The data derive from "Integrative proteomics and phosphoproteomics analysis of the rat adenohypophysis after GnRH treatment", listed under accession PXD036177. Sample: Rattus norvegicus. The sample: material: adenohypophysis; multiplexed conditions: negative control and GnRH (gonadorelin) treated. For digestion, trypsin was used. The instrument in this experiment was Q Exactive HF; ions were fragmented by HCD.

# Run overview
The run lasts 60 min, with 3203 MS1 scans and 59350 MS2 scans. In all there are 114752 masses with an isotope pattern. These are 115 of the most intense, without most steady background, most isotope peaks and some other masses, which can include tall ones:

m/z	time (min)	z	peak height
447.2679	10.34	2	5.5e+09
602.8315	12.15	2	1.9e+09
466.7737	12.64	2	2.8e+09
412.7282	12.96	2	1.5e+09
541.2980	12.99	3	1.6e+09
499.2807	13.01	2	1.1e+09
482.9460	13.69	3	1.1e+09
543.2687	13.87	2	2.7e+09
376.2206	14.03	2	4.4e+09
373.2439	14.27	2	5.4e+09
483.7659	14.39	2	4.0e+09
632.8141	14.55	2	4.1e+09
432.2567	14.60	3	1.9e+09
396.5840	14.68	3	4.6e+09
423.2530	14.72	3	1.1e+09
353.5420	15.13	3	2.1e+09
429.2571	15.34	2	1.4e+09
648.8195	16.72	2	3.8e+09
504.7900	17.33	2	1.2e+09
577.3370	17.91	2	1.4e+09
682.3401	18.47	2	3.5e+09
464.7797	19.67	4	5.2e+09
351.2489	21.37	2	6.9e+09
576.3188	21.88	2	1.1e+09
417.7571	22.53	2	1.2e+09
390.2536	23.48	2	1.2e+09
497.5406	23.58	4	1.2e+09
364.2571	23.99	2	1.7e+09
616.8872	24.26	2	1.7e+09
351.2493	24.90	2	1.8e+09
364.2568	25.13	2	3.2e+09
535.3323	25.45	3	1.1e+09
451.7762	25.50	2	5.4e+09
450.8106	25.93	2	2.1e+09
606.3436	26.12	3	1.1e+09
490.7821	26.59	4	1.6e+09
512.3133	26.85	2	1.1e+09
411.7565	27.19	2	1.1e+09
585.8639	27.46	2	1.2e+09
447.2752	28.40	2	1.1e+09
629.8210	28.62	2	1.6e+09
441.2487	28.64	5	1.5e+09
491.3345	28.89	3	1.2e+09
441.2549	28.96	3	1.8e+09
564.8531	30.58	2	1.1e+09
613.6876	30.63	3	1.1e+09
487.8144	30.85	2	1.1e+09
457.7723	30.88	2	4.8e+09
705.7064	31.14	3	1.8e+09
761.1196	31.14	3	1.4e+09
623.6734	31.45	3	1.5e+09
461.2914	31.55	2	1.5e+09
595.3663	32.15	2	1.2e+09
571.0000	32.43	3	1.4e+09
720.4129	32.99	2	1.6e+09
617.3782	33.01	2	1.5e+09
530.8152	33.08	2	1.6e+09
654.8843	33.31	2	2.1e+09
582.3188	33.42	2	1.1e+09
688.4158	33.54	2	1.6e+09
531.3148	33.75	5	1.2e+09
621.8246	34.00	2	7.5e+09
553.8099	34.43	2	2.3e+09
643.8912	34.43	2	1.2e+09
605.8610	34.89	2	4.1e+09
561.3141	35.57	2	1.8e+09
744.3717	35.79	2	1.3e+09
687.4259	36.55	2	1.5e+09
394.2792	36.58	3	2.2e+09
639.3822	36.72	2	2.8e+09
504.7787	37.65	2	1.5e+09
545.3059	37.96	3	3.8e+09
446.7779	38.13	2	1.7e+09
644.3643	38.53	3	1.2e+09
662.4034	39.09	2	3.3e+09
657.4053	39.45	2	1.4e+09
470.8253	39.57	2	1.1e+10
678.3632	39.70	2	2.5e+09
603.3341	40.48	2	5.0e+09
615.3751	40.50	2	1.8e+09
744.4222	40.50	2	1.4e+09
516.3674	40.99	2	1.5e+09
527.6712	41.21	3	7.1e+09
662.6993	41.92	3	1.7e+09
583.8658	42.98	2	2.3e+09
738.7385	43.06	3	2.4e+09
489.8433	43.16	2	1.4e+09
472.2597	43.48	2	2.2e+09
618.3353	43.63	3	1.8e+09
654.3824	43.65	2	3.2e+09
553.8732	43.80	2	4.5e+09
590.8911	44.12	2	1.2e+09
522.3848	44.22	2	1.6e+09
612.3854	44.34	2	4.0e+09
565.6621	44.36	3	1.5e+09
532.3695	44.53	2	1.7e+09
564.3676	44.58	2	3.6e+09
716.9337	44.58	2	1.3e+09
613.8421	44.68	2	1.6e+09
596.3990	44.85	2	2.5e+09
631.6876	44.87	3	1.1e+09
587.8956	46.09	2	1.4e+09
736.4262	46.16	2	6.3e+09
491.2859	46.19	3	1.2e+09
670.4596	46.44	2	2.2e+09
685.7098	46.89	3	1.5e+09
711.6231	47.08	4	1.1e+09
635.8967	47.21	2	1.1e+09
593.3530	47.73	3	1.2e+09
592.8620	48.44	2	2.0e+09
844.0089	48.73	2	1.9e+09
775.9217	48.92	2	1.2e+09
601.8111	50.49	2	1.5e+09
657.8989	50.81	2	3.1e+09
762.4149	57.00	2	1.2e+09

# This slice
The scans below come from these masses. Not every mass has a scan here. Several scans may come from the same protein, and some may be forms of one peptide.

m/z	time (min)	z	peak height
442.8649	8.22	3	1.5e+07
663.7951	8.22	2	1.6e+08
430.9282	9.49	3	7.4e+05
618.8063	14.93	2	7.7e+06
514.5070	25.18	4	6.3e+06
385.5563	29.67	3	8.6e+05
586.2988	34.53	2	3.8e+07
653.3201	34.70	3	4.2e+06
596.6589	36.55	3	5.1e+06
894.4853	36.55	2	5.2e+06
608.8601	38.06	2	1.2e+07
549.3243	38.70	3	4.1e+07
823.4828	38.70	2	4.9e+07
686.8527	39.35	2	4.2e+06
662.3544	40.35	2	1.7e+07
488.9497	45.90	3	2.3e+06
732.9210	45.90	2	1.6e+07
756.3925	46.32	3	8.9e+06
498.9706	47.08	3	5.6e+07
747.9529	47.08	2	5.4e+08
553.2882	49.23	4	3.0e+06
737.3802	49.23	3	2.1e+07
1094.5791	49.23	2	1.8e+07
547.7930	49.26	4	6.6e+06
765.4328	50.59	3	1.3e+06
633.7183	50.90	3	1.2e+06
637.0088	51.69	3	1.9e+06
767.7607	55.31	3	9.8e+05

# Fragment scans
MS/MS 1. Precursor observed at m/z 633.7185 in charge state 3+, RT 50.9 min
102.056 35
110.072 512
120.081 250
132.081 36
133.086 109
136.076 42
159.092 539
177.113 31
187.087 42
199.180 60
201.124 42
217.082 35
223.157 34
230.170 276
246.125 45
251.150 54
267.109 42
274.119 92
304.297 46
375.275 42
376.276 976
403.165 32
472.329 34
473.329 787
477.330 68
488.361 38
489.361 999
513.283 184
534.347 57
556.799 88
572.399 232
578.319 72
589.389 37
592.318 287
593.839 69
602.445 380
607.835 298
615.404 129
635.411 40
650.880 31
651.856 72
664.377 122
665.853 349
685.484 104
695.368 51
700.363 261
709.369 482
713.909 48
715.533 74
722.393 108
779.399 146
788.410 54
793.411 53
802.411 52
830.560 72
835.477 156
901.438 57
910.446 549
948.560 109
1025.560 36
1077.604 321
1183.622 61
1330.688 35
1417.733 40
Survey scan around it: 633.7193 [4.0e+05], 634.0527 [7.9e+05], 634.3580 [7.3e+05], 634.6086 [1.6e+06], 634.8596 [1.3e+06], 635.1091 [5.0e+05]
What it could be:
  (tmt)-LYSELLEHLVPK(tmt) (almost certain)
Matched peaks: 376.276 = y1, 473.329 = y2, 572.399 = y3, 685.484 = y4, 722.393 = b4, 835.477 = b5, 948.560 = b6, 1077.604 = b7, 607.835 = b8^2+, 664.377 = b9^2+, 713.909 = b10^2+, 102.056 = imm(E), 110.072 = imm(H), 136.076 = imm(Y), 230.170 = whole tag

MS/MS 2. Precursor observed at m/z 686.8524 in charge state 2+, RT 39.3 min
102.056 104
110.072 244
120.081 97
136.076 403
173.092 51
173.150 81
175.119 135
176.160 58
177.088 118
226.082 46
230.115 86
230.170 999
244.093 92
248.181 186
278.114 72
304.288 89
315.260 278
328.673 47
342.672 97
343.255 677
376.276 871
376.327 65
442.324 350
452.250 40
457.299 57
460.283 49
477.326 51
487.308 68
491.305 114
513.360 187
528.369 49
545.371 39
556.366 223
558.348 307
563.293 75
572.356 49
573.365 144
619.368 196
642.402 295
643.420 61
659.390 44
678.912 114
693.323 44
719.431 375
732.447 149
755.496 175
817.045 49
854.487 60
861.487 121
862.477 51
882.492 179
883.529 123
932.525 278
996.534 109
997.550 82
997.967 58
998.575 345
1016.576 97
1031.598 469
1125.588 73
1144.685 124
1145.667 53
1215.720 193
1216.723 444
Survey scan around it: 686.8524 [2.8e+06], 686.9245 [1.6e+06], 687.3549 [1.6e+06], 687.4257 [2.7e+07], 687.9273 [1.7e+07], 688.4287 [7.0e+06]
What it could be:
  (tmt)-INVYYNEATG (almost certain)
Matched peaks: 177.088 = y2, 343.255 = b1, 457.299 = b2, 556.366 = b3, 719.431 = b4, 882.492 = b5, 996.534 = b6, 1125.588 = b7, 230.115 = y3-H2O, 315.260 = a1, 528.369 = a3, 102.056 = imm(E), 136.076 = imm(Y), 230.170 = whole tag

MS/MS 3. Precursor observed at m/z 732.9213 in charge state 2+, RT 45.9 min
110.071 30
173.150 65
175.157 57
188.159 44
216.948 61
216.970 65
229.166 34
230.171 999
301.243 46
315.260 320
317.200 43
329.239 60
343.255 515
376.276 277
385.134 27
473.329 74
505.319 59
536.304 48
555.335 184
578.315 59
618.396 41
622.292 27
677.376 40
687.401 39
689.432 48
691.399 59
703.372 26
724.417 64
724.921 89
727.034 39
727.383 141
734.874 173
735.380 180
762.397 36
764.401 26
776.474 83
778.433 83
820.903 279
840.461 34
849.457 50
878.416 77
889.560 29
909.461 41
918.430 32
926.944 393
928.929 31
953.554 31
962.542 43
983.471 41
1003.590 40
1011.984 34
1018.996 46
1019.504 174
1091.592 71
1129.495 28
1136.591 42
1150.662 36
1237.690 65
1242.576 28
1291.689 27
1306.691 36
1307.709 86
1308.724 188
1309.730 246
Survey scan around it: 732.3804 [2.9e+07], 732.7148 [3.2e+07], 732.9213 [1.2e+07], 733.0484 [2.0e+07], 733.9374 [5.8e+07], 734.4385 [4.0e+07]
What it could be:
  (tmt)-VNLMEC(cam)LK(tmt) (highly likely)
Matched peaks: 376.276 = y1, 778.433 = y4, 909.461 = y5, 1136.591 = y7, 329.239 = b1, 687.401 = b4, 301.243 = a1, 724.417 = prec-NH3^2+, 230.171 = whole tag, 724.921 = prec-NH3^2+ iso1

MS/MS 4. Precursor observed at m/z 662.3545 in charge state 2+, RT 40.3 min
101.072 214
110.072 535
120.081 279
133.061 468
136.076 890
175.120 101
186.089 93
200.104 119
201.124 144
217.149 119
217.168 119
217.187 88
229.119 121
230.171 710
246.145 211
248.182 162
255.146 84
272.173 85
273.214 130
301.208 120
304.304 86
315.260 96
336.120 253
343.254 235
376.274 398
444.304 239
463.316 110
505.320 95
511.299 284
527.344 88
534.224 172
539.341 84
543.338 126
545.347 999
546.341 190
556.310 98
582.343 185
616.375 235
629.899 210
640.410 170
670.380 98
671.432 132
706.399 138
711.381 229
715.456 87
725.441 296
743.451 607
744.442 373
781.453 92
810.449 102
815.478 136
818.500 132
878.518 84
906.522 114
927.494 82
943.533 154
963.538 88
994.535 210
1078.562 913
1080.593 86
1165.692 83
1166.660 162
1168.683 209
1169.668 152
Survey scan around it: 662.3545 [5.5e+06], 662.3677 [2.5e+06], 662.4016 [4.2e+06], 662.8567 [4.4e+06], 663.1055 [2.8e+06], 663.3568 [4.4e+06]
What it could be:
  (tmt)-LTTPTYGDLN (almost certain)
Matched peaks: 133.061 = y1, 246.145 = y2, 343.254 = b1, 444.304 = b2, 545.347 = b3, 743.451 = b5, 906.522 = b6, 963.538 = b7, 1078.562 = b8, 229.119 = y2-NH3, 527.344 = b3-H2O, 725.441 = b5-H2O, 315.260 = a1, 715.456 = a5, 878.518 = a6, 336.120 = internal YGD, 534.224 = internal PTYGD, 136.076 = imm(Y), 230.171 = whole tag

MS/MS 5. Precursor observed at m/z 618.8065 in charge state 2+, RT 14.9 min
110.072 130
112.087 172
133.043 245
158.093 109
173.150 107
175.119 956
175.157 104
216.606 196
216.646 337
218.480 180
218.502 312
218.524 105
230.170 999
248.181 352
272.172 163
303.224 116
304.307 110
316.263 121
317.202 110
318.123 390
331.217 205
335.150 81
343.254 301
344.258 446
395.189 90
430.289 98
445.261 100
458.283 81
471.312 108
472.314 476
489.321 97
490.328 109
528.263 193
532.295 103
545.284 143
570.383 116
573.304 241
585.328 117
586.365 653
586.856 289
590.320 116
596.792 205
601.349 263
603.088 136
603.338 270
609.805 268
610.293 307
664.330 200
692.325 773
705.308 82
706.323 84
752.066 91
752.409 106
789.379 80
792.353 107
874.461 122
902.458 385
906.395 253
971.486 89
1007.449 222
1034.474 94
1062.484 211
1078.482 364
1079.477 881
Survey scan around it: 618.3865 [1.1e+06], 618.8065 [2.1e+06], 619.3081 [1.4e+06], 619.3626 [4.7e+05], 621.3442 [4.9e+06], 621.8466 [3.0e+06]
What it could be:
  (tmt)-TNSC(cam)PLC(cam)R (almost certain)
Matched peaks: 175.119 = y1, 335.150 = y2, 545.284 = y4, 705.308 = y5, 792.353 = y6, 906.395 = y7, 331.217 = b1, 445.261 = b2, 532.295 = b3, 692.325 = b4, 789.379 = b5, 902.458 = b6, 1062.484 = b7, 158.093 = y1-NH3, 318.123 = y2-NH3, 528.263 = y4-NH3, 303.224 = a1, 664.330 = a4, 874.461 = a6, 609.805 = prec-H2O^2+, 610.293 = prec-NH3^2+, 112.087 = imm(R-NH3), 133.043 = imm(C(cam)), 230.170 = whole tag

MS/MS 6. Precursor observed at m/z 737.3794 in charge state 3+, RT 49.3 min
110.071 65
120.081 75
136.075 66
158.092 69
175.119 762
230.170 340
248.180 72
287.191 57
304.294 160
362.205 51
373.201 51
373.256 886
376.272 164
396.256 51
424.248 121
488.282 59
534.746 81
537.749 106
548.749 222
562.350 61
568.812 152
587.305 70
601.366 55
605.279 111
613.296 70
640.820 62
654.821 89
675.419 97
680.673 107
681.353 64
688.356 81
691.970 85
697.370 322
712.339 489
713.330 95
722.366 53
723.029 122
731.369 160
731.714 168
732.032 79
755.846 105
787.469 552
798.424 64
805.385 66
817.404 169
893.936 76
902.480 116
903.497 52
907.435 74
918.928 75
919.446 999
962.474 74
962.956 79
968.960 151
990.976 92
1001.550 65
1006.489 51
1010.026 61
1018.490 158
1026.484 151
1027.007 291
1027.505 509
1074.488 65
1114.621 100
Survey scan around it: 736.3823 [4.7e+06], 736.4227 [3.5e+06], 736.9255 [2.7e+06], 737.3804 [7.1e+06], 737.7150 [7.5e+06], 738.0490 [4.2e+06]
What it could be: none found

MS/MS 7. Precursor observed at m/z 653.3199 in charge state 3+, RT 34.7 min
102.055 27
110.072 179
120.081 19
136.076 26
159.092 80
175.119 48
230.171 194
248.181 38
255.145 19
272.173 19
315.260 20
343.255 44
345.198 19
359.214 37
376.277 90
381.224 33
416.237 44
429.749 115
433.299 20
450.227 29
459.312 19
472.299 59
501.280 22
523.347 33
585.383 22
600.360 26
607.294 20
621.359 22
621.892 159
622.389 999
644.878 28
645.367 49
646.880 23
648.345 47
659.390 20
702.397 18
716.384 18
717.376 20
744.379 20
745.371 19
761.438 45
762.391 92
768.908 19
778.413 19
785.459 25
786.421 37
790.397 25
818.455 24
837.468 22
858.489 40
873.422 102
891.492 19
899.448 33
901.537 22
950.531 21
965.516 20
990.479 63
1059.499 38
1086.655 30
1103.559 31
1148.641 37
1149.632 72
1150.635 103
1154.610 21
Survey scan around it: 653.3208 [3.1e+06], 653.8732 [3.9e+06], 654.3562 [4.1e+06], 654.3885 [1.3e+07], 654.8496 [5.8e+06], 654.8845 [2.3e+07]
What it could be:
  (tmt)-YTYSEWHNFTQPR (almost certain)
Matched peaks: 175.119 = y1, 272.173 = y2, 501.280 = y4, 648.345 = y5, 762.391 = y6, 899.448 = y7, 450.227 = y7^2+, 744.379 = b4, 873.422 = b5, 1059.499 = b6, 255.145 = y2-NH3, 745.371 = y6-NH3, 716.384 = a4, 102.055 = imm(E), 110.072 = imm(H), 120.081 = imm(F), 136.076 = imm(Y), 159.092 = imm(W), 230.171 = whole tag

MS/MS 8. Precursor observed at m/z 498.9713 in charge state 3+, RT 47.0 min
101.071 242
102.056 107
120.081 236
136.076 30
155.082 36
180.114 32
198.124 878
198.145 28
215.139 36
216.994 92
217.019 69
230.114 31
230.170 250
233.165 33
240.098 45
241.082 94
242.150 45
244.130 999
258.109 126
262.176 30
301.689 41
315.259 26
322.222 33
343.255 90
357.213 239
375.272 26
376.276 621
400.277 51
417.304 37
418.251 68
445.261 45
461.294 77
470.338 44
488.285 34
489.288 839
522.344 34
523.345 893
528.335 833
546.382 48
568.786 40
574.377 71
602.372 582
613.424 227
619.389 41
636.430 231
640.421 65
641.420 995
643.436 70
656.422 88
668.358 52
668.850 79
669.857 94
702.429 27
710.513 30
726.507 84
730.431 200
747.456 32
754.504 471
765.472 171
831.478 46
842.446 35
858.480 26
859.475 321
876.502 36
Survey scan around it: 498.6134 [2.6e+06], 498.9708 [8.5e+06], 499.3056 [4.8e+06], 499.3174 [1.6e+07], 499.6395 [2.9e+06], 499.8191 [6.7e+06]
What it could be:
  (tmt)-STAIQELFK(tmt) (almost certain)
Matched peaks: 376.276 = y1, 523.345 = y2, 262.176 = y2^2+, 636.430 = y3, 765.472 = y4, 418.251 = b2, 489.288 = b3, 602.372 = b4, 730.431 = b5, 859.475 = b6, 747.456 = y4-H2O, 876.502 = y5-NH3, 842.446 = b6-NH3, 461.294 = a3, 574.377 = a4, 831.478 = a6, 101.071 = imm(Q), 102.056 = imm(E), 120.081 = imm(F), 230.170 = whole tag

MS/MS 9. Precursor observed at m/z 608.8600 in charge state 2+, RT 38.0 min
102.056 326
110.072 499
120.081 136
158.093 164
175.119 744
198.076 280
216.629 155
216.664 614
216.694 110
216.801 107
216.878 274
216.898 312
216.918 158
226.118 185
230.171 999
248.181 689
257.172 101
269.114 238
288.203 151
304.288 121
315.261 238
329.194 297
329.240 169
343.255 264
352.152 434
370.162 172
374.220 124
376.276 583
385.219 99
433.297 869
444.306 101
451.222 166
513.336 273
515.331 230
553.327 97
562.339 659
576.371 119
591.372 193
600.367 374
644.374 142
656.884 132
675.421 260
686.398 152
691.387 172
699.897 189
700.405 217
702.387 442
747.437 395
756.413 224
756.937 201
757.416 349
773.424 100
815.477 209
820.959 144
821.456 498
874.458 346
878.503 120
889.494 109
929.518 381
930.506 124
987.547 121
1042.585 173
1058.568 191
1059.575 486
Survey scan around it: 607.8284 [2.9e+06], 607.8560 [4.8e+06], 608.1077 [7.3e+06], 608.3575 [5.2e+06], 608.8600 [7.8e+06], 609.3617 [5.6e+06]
What it could be:
  (tmt)-ITEELNLR (almost certain)
Matched peaks: 175.119 = y1, 288.203 = y2, 515.331 = y4, 644.374 = y5, 773.424 = y6, 874.458 = y7, 343.255 = b1, 444.306 = b2, 702.387 = b4, 815.477 = b5, 929.518 = b6, 1042.585 = b7, 158.093 = y1-NH3, 385.219 = y3-NH3, 315.261 = a1, 102.056 = imm(E), 230.171 = whole tag

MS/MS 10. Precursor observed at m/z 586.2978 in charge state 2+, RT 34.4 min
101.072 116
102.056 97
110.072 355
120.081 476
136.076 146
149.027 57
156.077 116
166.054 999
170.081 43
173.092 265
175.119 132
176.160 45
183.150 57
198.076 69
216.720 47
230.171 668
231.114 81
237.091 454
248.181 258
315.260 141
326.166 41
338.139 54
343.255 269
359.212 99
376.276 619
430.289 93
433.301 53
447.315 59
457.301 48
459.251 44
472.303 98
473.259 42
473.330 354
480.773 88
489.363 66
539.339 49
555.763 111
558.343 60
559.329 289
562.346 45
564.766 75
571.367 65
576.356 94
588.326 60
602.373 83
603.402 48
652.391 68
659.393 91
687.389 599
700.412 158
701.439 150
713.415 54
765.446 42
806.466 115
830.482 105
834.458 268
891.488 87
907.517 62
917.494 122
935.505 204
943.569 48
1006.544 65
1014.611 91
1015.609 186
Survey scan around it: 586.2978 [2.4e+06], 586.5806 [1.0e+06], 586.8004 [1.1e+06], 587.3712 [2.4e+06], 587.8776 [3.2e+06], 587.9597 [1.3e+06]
What it could be:
  (tmt)-ISEQFTAM(ox) (almost certain)
Matched peaks: 166.054 = y1, 237.091 = y2, 338.139 = y3, 343.255 = b1, 430.289 = b2, 559.329 = b3, 687.389 = b4, 834.458 = b5, 935.505 = b6, 1006.544 = b7, 173.092 = y2-CH4SO, 917.494 = b6-H2O, 315.260 = a1, 659.393 = a4, 806.466 = a5, 101.072 = imm(Q), 102.056 = imm(E), 120.081 = imm(F), 230.171 = whole tag

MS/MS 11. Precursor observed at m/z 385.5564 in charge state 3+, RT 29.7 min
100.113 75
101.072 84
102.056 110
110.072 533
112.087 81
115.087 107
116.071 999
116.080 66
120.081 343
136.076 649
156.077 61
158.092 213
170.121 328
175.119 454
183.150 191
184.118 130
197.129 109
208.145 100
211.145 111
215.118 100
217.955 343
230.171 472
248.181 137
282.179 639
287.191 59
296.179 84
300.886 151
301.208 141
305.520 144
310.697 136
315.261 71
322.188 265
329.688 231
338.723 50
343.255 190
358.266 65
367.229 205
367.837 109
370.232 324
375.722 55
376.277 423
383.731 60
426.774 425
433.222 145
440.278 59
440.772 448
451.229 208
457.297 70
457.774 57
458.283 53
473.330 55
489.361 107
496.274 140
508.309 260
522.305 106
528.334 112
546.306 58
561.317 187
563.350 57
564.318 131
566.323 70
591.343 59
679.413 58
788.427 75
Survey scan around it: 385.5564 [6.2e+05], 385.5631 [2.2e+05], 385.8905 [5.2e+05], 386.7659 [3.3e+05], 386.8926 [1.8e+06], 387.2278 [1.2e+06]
What it could be: unknown

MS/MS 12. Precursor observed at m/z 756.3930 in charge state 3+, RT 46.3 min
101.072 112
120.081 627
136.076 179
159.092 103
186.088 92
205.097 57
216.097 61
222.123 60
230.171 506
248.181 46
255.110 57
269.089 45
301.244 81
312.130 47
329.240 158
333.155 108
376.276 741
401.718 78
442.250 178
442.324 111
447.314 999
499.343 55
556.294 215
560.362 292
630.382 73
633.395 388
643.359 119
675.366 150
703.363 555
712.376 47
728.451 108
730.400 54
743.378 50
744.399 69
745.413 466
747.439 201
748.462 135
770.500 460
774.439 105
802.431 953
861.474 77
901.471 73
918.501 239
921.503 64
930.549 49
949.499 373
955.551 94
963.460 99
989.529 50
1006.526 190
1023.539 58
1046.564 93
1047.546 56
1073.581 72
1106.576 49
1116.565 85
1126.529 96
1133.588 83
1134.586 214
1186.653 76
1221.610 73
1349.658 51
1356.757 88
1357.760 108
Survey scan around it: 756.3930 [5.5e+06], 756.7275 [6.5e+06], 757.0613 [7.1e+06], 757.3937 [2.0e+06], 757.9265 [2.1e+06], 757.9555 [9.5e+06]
What it could be:
  (tmt)-PDNFVFGQSGAGNNWAK(tmt) (almost certain)
Matched peaks: 376.276 = y1, 447.314 = y2, 633.395 = y3, 747.439 = y4, 861.474 = y5, 918.501 = y6, 989.529 = y7, 1046.564 = y8, 1133.588 = y9, 442.250 = b2, 556.294 = b3, 703.363 = b4, 802.431 = b5, 949.499 = b6, 1006.526 = b7, 1134.586 = b8, 1221.610 = b9, 1349.658 = b11, 730.400 = y4-NH3, 901.471 = y6-NH3, 1116.565 = b8-H2O, 675.366 = a4, 774.439 = a5, 921.503 = a6, 186.088 = internal GQ, 205.097 = internal FG, 216.097 = internal QS, 333.155 = internal FGQ, 101.072 = imm(Q), 120.081 = imm(F), 159.092 = imm(W), 230.171 = whole tag

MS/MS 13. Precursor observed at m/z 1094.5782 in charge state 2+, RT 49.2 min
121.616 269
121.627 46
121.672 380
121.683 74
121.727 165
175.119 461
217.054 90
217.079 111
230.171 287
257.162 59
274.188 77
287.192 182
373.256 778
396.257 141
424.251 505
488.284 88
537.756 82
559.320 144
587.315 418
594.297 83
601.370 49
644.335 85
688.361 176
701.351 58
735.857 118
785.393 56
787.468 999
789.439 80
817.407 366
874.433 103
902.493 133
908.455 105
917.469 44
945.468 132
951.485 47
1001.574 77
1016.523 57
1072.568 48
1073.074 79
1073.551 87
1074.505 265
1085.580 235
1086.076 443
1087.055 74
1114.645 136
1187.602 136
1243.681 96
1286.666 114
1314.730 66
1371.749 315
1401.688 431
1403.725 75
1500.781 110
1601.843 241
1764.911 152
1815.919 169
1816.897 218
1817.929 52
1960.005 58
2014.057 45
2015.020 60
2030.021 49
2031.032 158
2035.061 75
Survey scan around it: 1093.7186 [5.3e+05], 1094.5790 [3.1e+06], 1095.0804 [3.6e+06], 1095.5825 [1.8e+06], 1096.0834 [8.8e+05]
What it could be:
  (tmt)-GHYTEGAELVDSVLDVVR (almost certain)
Matched peaks: 175.119 = y1, 274.188 = y2, 373.256 = y3, 488.284 = y4, 601.370 = y5, 787.468 = y7, 902.493 = y8, 1001.574 = y9, 1114.645 = y10, 1243.681 = y11, 1314.730 = y12, 1371.749 = y13, 1500.781 = y14, 1601.843 = y15, 1764.911 = y16, 951.485 = y17^2+, 287.192 = b1, 424.251 = b2, 587.315 = b3, 688.361 = b4, 817.407 = b5, 874.433 = b6, 945.468 = b7, 1074.505 = b8, 1187.602 = b9, 594.297 = b9^2+, 1286.666 = b10, 1401.688 = b11, 701.351 = b11^2+, 1815.919 = b15, 908.455 = b15^2+, 2014.057 = b17, 257.162 = y2-NH3, 735.857 = b12-H2O^2+, 785.393 = b13-H2O^2+, 396.257 = a2, 559.320 = a3, 917.469 = a7, 1085.580 = prec-H2O^2+, 1086.076 = prec-NH3^2+, 230.171 = whole tag

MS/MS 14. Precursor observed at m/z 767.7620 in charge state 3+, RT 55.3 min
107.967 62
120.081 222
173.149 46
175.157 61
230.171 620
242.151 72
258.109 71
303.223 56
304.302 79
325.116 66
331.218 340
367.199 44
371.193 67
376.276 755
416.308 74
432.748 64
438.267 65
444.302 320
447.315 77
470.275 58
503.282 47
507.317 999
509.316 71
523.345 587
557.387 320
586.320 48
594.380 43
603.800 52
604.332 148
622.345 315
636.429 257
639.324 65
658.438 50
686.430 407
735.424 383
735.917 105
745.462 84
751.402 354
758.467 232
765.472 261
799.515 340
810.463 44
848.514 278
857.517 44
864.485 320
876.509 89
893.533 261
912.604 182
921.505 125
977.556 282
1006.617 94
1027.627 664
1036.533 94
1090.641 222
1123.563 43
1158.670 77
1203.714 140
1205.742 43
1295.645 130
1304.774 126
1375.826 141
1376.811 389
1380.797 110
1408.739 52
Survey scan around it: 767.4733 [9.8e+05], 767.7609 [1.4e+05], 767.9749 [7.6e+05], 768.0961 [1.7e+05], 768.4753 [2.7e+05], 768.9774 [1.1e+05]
Relative to scan 8, this peptide measures about 806.37 Da heavier. Shared peaks include that scan's y1, y2, y3 and y4. Shifted by that mass: scan 8's b3 to 1295.645 (b11 here), b4 to 1408.739 (b12 here).
What it could be:
  (tmt)-MAATFIGN(deam)STAIQELFK(tmt) (almost certain)
Matched peaks: 376.276 = y1, 523.345 = y2, 636.429 = y3, 765.472 = y4, 893.533 = y5, 1006.617 = y6, 503.282 = b3, 604.332 = b4, 751.402 = b5, 864.485 = b6, 921.505 = b7, 1036.533 = b8, 1123.563 = b9, 1295.645 = b11, 1408.739 = b12, 876.509 = y5-NH3, 438.267 = y5-H2O^2+, 586.320 = b4-H2O, 371.193 = internal IQE, 120.081 = imm(F), 230.171 = whole tag

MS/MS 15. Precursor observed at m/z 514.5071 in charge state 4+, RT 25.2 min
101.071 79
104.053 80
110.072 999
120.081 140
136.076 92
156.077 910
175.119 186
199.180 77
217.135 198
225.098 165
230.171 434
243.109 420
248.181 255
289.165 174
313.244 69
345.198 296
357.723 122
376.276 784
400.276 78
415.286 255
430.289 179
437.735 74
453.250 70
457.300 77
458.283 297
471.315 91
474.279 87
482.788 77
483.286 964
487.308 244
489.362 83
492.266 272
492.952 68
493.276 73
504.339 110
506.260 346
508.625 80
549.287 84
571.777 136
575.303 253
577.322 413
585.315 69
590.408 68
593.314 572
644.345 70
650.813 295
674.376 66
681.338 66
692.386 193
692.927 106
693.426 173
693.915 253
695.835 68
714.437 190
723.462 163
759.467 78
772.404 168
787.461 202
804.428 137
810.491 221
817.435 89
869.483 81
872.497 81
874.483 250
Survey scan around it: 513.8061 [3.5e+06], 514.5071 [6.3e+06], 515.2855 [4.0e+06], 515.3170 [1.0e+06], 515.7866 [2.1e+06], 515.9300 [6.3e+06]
What it could be:
  (tmt)-NRSSSDHEATAM(ox)M(ox)K(tmt) (about even)
Matched peaks: 376.276 = y1, 674.376 = b4, 571.777 = b8^2+, 483.286 = b2-NH3, 104.053 = imm(M), 110.072 = imm(H), 230.171 = whole tag

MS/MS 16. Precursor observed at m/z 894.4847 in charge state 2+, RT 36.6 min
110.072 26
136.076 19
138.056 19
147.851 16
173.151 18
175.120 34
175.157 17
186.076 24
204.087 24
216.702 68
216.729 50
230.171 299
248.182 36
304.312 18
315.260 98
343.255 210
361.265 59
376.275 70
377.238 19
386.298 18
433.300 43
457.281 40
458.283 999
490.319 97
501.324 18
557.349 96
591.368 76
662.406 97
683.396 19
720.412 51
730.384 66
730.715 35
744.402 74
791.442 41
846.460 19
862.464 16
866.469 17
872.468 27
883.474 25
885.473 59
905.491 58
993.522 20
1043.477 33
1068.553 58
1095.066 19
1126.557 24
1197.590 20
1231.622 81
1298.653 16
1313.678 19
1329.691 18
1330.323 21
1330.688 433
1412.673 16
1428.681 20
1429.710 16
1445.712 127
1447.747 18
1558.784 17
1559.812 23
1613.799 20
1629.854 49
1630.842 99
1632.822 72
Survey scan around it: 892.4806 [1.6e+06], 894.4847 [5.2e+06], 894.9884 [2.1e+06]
What it could be:
  (tmt)-IN(deam)VYYNEATGGK(tmt) (almost certain)
Matched peaks: 376.275 = y1, 433.300 = y2, 490.319 = y3, 591.368 = y4, 662.406 = y5, 791.442 = y6, 905.491 = y7, 1068.553 = y8, 1231.622 = y9, 1330.688 = y10, 1445.712 = y11, 343.255 = b1, 458.283 = b2, 557.349 = b3, 720.412 = b4, 883.474 = b5, 1126.557 = b7, 1197.590 = b8, 1298.653 = b9, 1412.673 = b11, 1313.678 = y10-NH3, 1428.681 = y11-NH3, 315.260 = a1, 885.473 = prec-H2O^2+, 136.076 = imm(Y), 230.171 = whole tag

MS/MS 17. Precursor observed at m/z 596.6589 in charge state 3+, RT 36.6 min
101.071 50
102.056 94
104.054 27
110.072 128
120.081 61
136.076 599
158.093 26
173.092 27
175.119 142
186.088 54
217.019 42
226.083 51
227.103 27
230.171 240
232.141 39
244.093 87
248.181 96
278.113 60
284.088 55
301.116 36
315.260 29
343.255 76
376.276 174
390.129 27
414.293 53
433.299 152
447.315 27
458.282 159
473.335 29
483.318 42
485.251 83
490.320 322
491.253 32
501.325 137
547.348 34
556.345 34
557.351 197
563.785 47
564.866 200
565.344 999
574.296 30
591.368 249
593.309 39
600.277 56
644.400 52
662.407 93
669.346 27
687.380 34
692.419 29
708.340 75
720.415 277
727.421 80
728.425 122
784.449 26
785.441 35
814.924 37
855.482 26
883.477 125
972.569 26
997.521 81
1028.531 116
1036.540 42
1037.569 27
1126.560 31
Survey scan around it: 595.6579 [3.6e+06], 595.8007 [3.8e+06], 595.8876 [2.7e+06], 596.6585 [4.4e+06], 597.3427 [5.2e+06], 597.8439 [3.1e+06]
Same neutral mass as scan 16, at another charge and at about the same time. Recurring here: that scan's b4, b5, b7, y1, y2, y3, y4 and y5.
What it could be:
  (tmt)-IN(deam)VYYNEATGGK(tmt) (almost certain)
Matched peaks: 376.276 = y1, 433.299 = y2, 490.320 = y3, 591.368 = y4, 662.407 = y5, 343.255 = b1, 458.282 = b2, 557.351 = b3, 720.415 = b4, 883.477 = b5, 997.521 = b6, 1126.560 = b7, 644.400 = y5-H2O, 315.260 = a1, 692.419 = a4, 855.482 = a5, 173.092 = internal AT, 226.083 = internal NE-H2O, 244.093 = internal NE, 278.113 = internal YN, 102.056 = imm(E), 136.076 = imm(Y), 230.171 = whole tag

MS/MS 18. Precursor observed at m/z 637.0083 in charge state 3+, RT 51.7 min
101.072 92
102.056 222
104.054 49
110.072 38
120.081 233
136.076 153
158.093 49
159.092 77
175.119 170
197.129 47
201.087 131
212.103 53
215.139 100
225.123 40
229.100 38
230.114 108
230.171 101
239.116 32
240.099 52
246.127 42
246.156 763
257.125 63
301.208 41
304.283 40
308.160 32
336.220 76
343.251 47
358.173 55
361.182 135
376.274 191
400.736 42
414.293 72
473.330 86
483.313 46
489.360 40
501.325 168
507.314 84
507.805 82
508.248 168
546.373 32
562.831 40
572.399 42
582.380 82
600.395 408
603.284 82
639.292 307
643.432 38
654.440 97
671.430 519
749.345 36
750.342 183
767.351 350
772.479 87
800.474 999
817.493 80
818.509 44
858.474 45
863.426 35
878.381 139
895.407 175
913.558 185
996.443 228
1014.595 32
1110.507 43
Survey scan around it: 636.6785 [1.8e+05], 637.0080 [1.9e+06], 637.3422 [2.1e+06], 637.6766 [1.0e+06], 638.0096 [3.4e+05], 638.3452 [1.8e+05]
What it could be:
  (tmt)-ALSVAELTQQMFDAR (almost certain)
Matched peaks: 175.119 = y1, 246.156 = y2, 361.182 = y3, 508.248 = y4, 639.292 = y5, 767.351 = y6, 895.407 = y7, 301.208 = b1, 414.293 = b2, 501.325 = b3, 600.395 = b4, 671.430 = b5, 800.474 = b6, 913.558 = b7, 1014.595 = b8, 158.093 = y1-NH3, 749.345 = y6-H2O, 878.381 = y7-NH3, 483.313 = b3-H2O, 582.380 = b4-H2O, 473.330 = a3, 572.399 = a4, 643.432 = a5, 772.479 = a6, 197.129 = internal LT-H2O, 201.087 = internal AE, 212.103 = internal TQ-H2O, 215.139 = internal LT, 230.114 = internal TQ, 257.125 = internal QQ, 358.173 = internal TQQ, 101.072 = imm(Q), 102.056 = imm(E), 104.054 = imm(M), 120.081 = imm(F), 230.171 = whole tag

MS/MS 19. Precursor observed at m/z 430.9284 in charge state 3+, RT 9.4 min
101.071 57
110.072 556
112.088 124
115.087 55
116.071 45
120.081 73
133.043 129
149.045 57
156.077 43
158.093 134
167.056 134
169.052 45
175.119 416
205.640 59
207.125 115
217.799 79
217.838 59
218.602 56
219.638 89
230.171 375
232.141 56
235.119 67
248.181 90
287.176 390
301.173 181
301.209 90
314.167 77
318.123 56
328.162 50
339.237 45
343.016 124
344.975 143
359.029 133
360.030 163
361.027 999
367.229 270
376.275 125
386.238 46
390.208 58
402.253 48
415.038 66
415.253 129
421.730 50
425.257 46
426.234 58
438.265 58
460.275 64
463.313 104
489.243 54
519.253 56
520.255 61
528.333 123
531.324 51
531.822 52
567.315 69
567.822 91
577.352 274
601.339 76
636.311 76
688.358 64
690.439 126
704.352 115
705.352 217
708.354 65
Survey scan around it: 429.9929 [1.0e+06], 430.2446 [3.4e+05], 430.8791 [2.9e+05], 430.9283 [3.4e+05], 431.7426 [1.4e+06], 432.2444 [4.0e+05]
What it could be:
  (tmt)-HPHLNSK(tmt) (almost certain)
Matched peaks: 376.275 = y1, 463.313 = y2, 577.352 = y3, 690.439 = y4, 367.229 = b1, 601.339 = b3, 301.173 = b3^2+, 339.237 = a1, 425.257 = prec-NH3^3+, 110.072 = imm(H), 230.171 = whole tag

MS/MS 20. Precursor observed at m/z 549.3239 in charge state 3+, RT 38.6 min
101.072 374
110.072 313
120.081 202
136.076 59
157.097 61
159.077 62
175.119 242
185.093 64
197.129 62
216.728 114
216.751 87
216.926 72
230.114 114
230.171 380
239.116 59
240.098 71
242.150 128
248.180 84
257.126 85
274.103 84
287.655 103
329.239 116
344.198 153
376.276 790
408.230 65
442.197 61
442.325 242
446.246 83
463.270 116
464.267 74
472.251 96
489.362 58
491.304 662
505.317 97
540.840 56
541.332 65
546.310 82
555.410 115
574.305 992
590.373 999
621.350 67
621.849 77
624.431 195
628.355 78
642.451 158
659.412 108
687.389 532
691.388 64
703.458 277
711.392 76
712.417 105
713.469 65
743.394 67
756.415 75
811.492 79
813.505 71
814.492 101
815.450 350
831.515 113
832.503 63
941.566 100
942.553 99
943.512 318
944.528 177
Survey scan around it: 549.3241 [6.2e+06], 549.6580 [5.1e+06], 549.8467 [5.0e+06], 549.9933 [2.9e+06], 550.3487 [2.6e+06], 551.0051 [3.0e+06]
What it could be:
  (tmt)-DTQLQQIVDK(tmt) (almost certain)
Matched peaks: 376.276 = y1, 491.304 = y2, 590.373 = y3, 703.458 = y4, 831.515 = y5, 446.246 = b2, 574.305 = b3, 687.389 = b4, 815.450 = b5, 943.512 = b6, 813.505 = y5-H2O, 814.492 = y5-NH3, 941.566 = y6-H2O, 942.553 = y6-NH3, 546.310 = a3, 230.114 = internal TQ, 242.150 = internal QL, 257.126 = internal QQ, 101.072 = imm(Q), 230.171 = whole tag

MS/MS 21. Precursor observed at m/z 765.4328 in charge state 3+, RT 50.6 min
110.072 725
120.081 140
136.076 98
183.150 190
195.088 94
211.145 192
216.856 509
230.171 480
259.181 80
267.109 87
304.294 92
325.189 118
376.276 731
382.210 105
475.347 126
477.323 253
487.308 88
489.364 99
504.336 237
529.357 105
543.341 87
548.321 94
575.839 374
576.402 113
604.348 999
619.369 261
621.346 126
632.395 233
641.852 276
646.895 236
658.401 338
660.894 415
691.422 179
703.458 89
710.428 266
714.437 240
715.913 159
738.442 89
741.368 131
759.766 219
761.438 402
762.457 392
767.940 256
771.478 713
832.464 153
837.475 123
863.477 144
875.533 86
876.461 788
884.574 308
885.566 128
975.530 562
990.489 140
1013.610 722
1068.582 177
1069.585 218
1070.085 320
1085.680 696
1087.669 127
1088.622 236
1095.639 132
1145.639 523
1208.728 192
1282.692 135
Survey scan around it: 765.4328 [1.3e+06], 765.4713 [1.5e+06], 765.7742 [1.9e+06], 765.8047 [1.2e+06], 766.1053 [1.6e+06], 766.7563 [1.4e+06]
What it could be: no reliable match
Part of the spectrum fits: (tmt)-SLVEIIEHGLVDEQQK(tmt)/3 at m/z 765.77, with 376.276 = y1, 504.336 = y2, 529.357 = b3, 632.395 = y3, 658.401 = b4, 761.438 = y4, 771.478 = b5, 876.461 = y5, 975.530 = y6, 1013.610 = b7, 1088.622 = y7, 1145.639 = y8, 1282.692 = y9

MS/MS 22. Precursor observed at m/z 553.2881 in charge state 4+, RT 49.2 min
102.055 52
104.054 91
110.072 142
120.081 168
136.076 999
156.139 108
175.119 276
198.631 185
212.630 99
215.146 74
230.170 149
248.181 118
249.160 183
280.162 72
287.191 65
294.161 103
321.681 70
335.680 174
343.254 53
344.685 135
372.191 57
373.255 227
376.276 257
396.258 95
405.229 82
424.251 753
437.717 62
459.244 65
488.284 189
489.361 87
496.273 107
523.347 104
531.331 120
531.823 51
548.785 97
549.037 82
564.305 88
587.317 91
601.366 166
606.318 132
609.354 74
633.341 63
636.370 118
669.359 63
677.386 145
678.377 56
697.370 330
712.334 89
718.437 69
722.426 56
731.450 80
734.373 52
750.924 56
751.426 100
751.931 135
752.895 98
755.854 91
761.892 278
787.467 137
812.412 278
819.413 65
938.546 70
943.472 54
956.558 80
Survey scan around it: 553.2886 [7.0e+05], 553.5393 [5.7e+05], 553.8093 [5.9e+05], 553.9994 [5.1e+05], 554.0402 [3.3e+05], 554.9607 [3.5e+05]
Compared with scan 13, the neutral mass is about 21.98 Da heavier. Shared peaks include scan 13's b1, b2, b3, y1, y3, y4, y5 and y7. Moved by the same mass, divided by the ion's charge: that scan's b11^2+ to 712.334.
What it could be:
  (tmt)-GHYTEGAELVDSVLDVVR with a sodium ion in place of a proton (+21.982 Da) (unlocalised) (highly likely)
Matched peaks: 175.119 = y1, 373.255 = y3, 488.284 = y4, 601.366 = y5, 787.467 = y7, 633.341 = y11^2+, 697.370 = y13^2+, 761.892 = y14^2+, 812.412 = y15^2+, 287.191 = b1, 424.251 = b2, 212.630 = b2^2+, 587.317 = b3, 294.161 = b3^2+, 344.685 = b4^2+, 437.717 = b6^2+, 712.334 = b11^2+, 755.854 = b12^2+, 335.680 = b4-H2O^2+, 396.258 = a2, 548.785 = prec-H2O^4+, 549.037 = prec-NH3^4+, 102.055 = imm(E), 110.072 = imm(H), 136.076 = imm(Y), 230.170 = whole tag

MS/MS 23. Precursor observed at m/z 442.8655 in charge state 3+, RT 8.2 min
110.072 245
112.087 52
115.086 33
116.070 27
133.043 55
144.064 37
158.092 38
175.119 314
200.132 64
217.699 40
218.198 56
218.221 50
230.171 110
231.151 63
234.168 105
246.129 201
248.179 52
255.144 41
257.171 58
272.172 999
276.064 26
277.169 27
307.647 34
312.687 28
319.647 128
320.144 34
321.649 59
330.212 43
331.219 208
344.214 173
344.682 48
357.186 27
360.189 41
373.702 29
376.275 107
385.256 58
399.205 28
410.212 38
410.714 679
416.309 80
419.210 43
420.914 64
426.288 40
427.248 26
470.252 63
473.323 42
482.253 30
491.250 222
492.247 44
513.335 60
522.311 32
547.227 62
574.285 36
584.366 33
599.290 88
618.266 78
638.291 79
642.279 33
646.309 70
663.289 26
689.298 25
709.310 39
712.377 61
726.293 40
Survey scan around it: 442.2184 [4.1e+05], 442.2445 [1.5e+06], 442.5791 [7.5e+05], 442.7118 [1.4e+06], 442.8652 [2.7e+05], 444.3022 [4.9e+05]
What it could be:
  (tmt)-NM(ox)M(ox)AAC(cam)DPR (almost certain)
Matched peaks: 175.119 = y1, 272.172 = y2, 547.227 = y4, 618.266 = y5, 689.298 = y6, 344.214 = b1, 491.250 = b2, 638.291 = b3, 709.310 = b4, 158.092 = y1-NH3, 255.144 = y2-NH3, 427.248 = b2-CH4SO, 574.285 = b3-CH4SO, 112.087 = imm(R-NH3), 133.043 = imm(C(cam)), 230.171 = whole tag

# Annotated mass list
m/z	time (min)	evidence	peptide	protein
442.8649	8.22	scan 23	(tmt)-NM(ox)M(ox)AAC(cam)DPR	Tubb4b (or a close relative)
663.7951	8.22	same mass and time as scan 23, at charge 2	(tmt)-NM(ox)M(ox)AAC(cam)DPR	Tubb4b (or a close relative)
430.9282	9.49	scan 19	(tmt)-HPHLNSK(tmt)	Lclat1
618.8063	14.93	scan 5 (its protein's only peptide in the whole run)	(tmt)-TNSC(cam)PLC(cam)R	Rnf181 (rests on one peptide)
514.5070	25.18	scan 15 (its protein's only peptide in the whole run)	(tmt)-NRSSSDHEATAM(ox)M(ox)K(tmt) (uncertain)	Atad1, if the peptide is right (rests on one peptide)
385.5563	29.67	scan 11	unknown	-
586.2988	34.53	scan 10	(tmt)-ISEQFTAM(ox)	Tubb4b (or a close relative)
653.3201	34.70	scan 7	(tmt)-YTYSEWHNFTQPR	Dsc2
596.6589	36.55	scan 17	(tmt)-IN(deam)VYYNEATGGK(tmt)	Tubb4b
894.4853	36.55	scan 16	(tmt)-IN(deam)VYYNEATGGK(tmt)	Tubb4b
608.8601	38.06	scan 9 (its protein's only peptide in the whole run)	(tmt)-ITEELNLR	Vps72 (rests on one peptide)
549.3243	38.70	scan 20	(tmt)-DTQLQQIVDK(tmt)	Ppp3r1
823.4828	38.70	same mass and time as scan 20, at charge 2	(tmt)-DTQLQQIVDK(tmt)	Ppp3r1
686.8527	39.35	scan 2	(tmt)-INVYYNEATG	Tubb4b (or a close relative)
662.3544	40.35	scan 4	(tmt)-LTTPTYGDLN	Tubb4b (or a close relative)
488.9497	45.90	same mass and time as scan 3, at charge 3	(tmt)-VNLMEC(cam)LK(tmt)	Dsc2
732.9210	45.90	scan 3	(tmt)-VNLMEC(cam)LK(tmt)	Dsc2
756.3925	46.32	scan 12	(tmt)-PDNFVFGQSGAGNNWAK(tmt)	Tubb4b (or a close relative)
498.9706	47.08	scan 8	(tmt)-STAIQELFK(tmt)	Tubb4b (or a close relative)
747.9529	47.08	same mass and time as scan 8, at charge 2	(tmt)-STAIQELFK(tmt)	Tubb4b (or a close relative)
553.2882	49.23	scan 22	(tmt)-GHYTEGAELVDSVLDVVR + a sodium ion in place of a proton (+21.982 Da) (site open)	Tubb4b (or a close relative)
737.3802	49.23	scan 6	unknown	-
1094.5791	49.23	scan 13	(tmt)-GHYTEGAELVDSVLDVVR	Tubb4b (or a close relative)
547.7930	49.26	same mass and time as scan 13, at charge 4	(tmt)-GHYTEGAELVDSVLDVVR	Tubb4b (or a close relative)
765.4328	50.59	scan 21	unknown	-
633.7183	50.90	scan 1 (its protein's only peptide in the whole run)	(tmt)-LYSELLEHLVPK(tmt)	Mtrf1 (rests on one peptide)
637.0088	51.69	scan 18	(tmt)-ALSVAELTQQMFDAR	a variant or close relative of Tubb4b
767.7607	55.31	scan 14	(tmt)-MAATFIGN(deam)STAIQELFK(tmt)	a variant or close relative of Tubb4b

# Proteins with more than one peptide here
- Scans 2, 4, 8, 10, 12, 13, 14, 16, 17, 18, 22 and 23: 10 peptides of Tubulin beta-4B chain (Tubb4b, Q6P9T8) or of its close relatives.
- Scans 3 and 7: 2 peptides of Desmocollin 2 (Dsc2, D3ZJR7). These scans cover residues 52-59 and 822-834 of its 902 residues.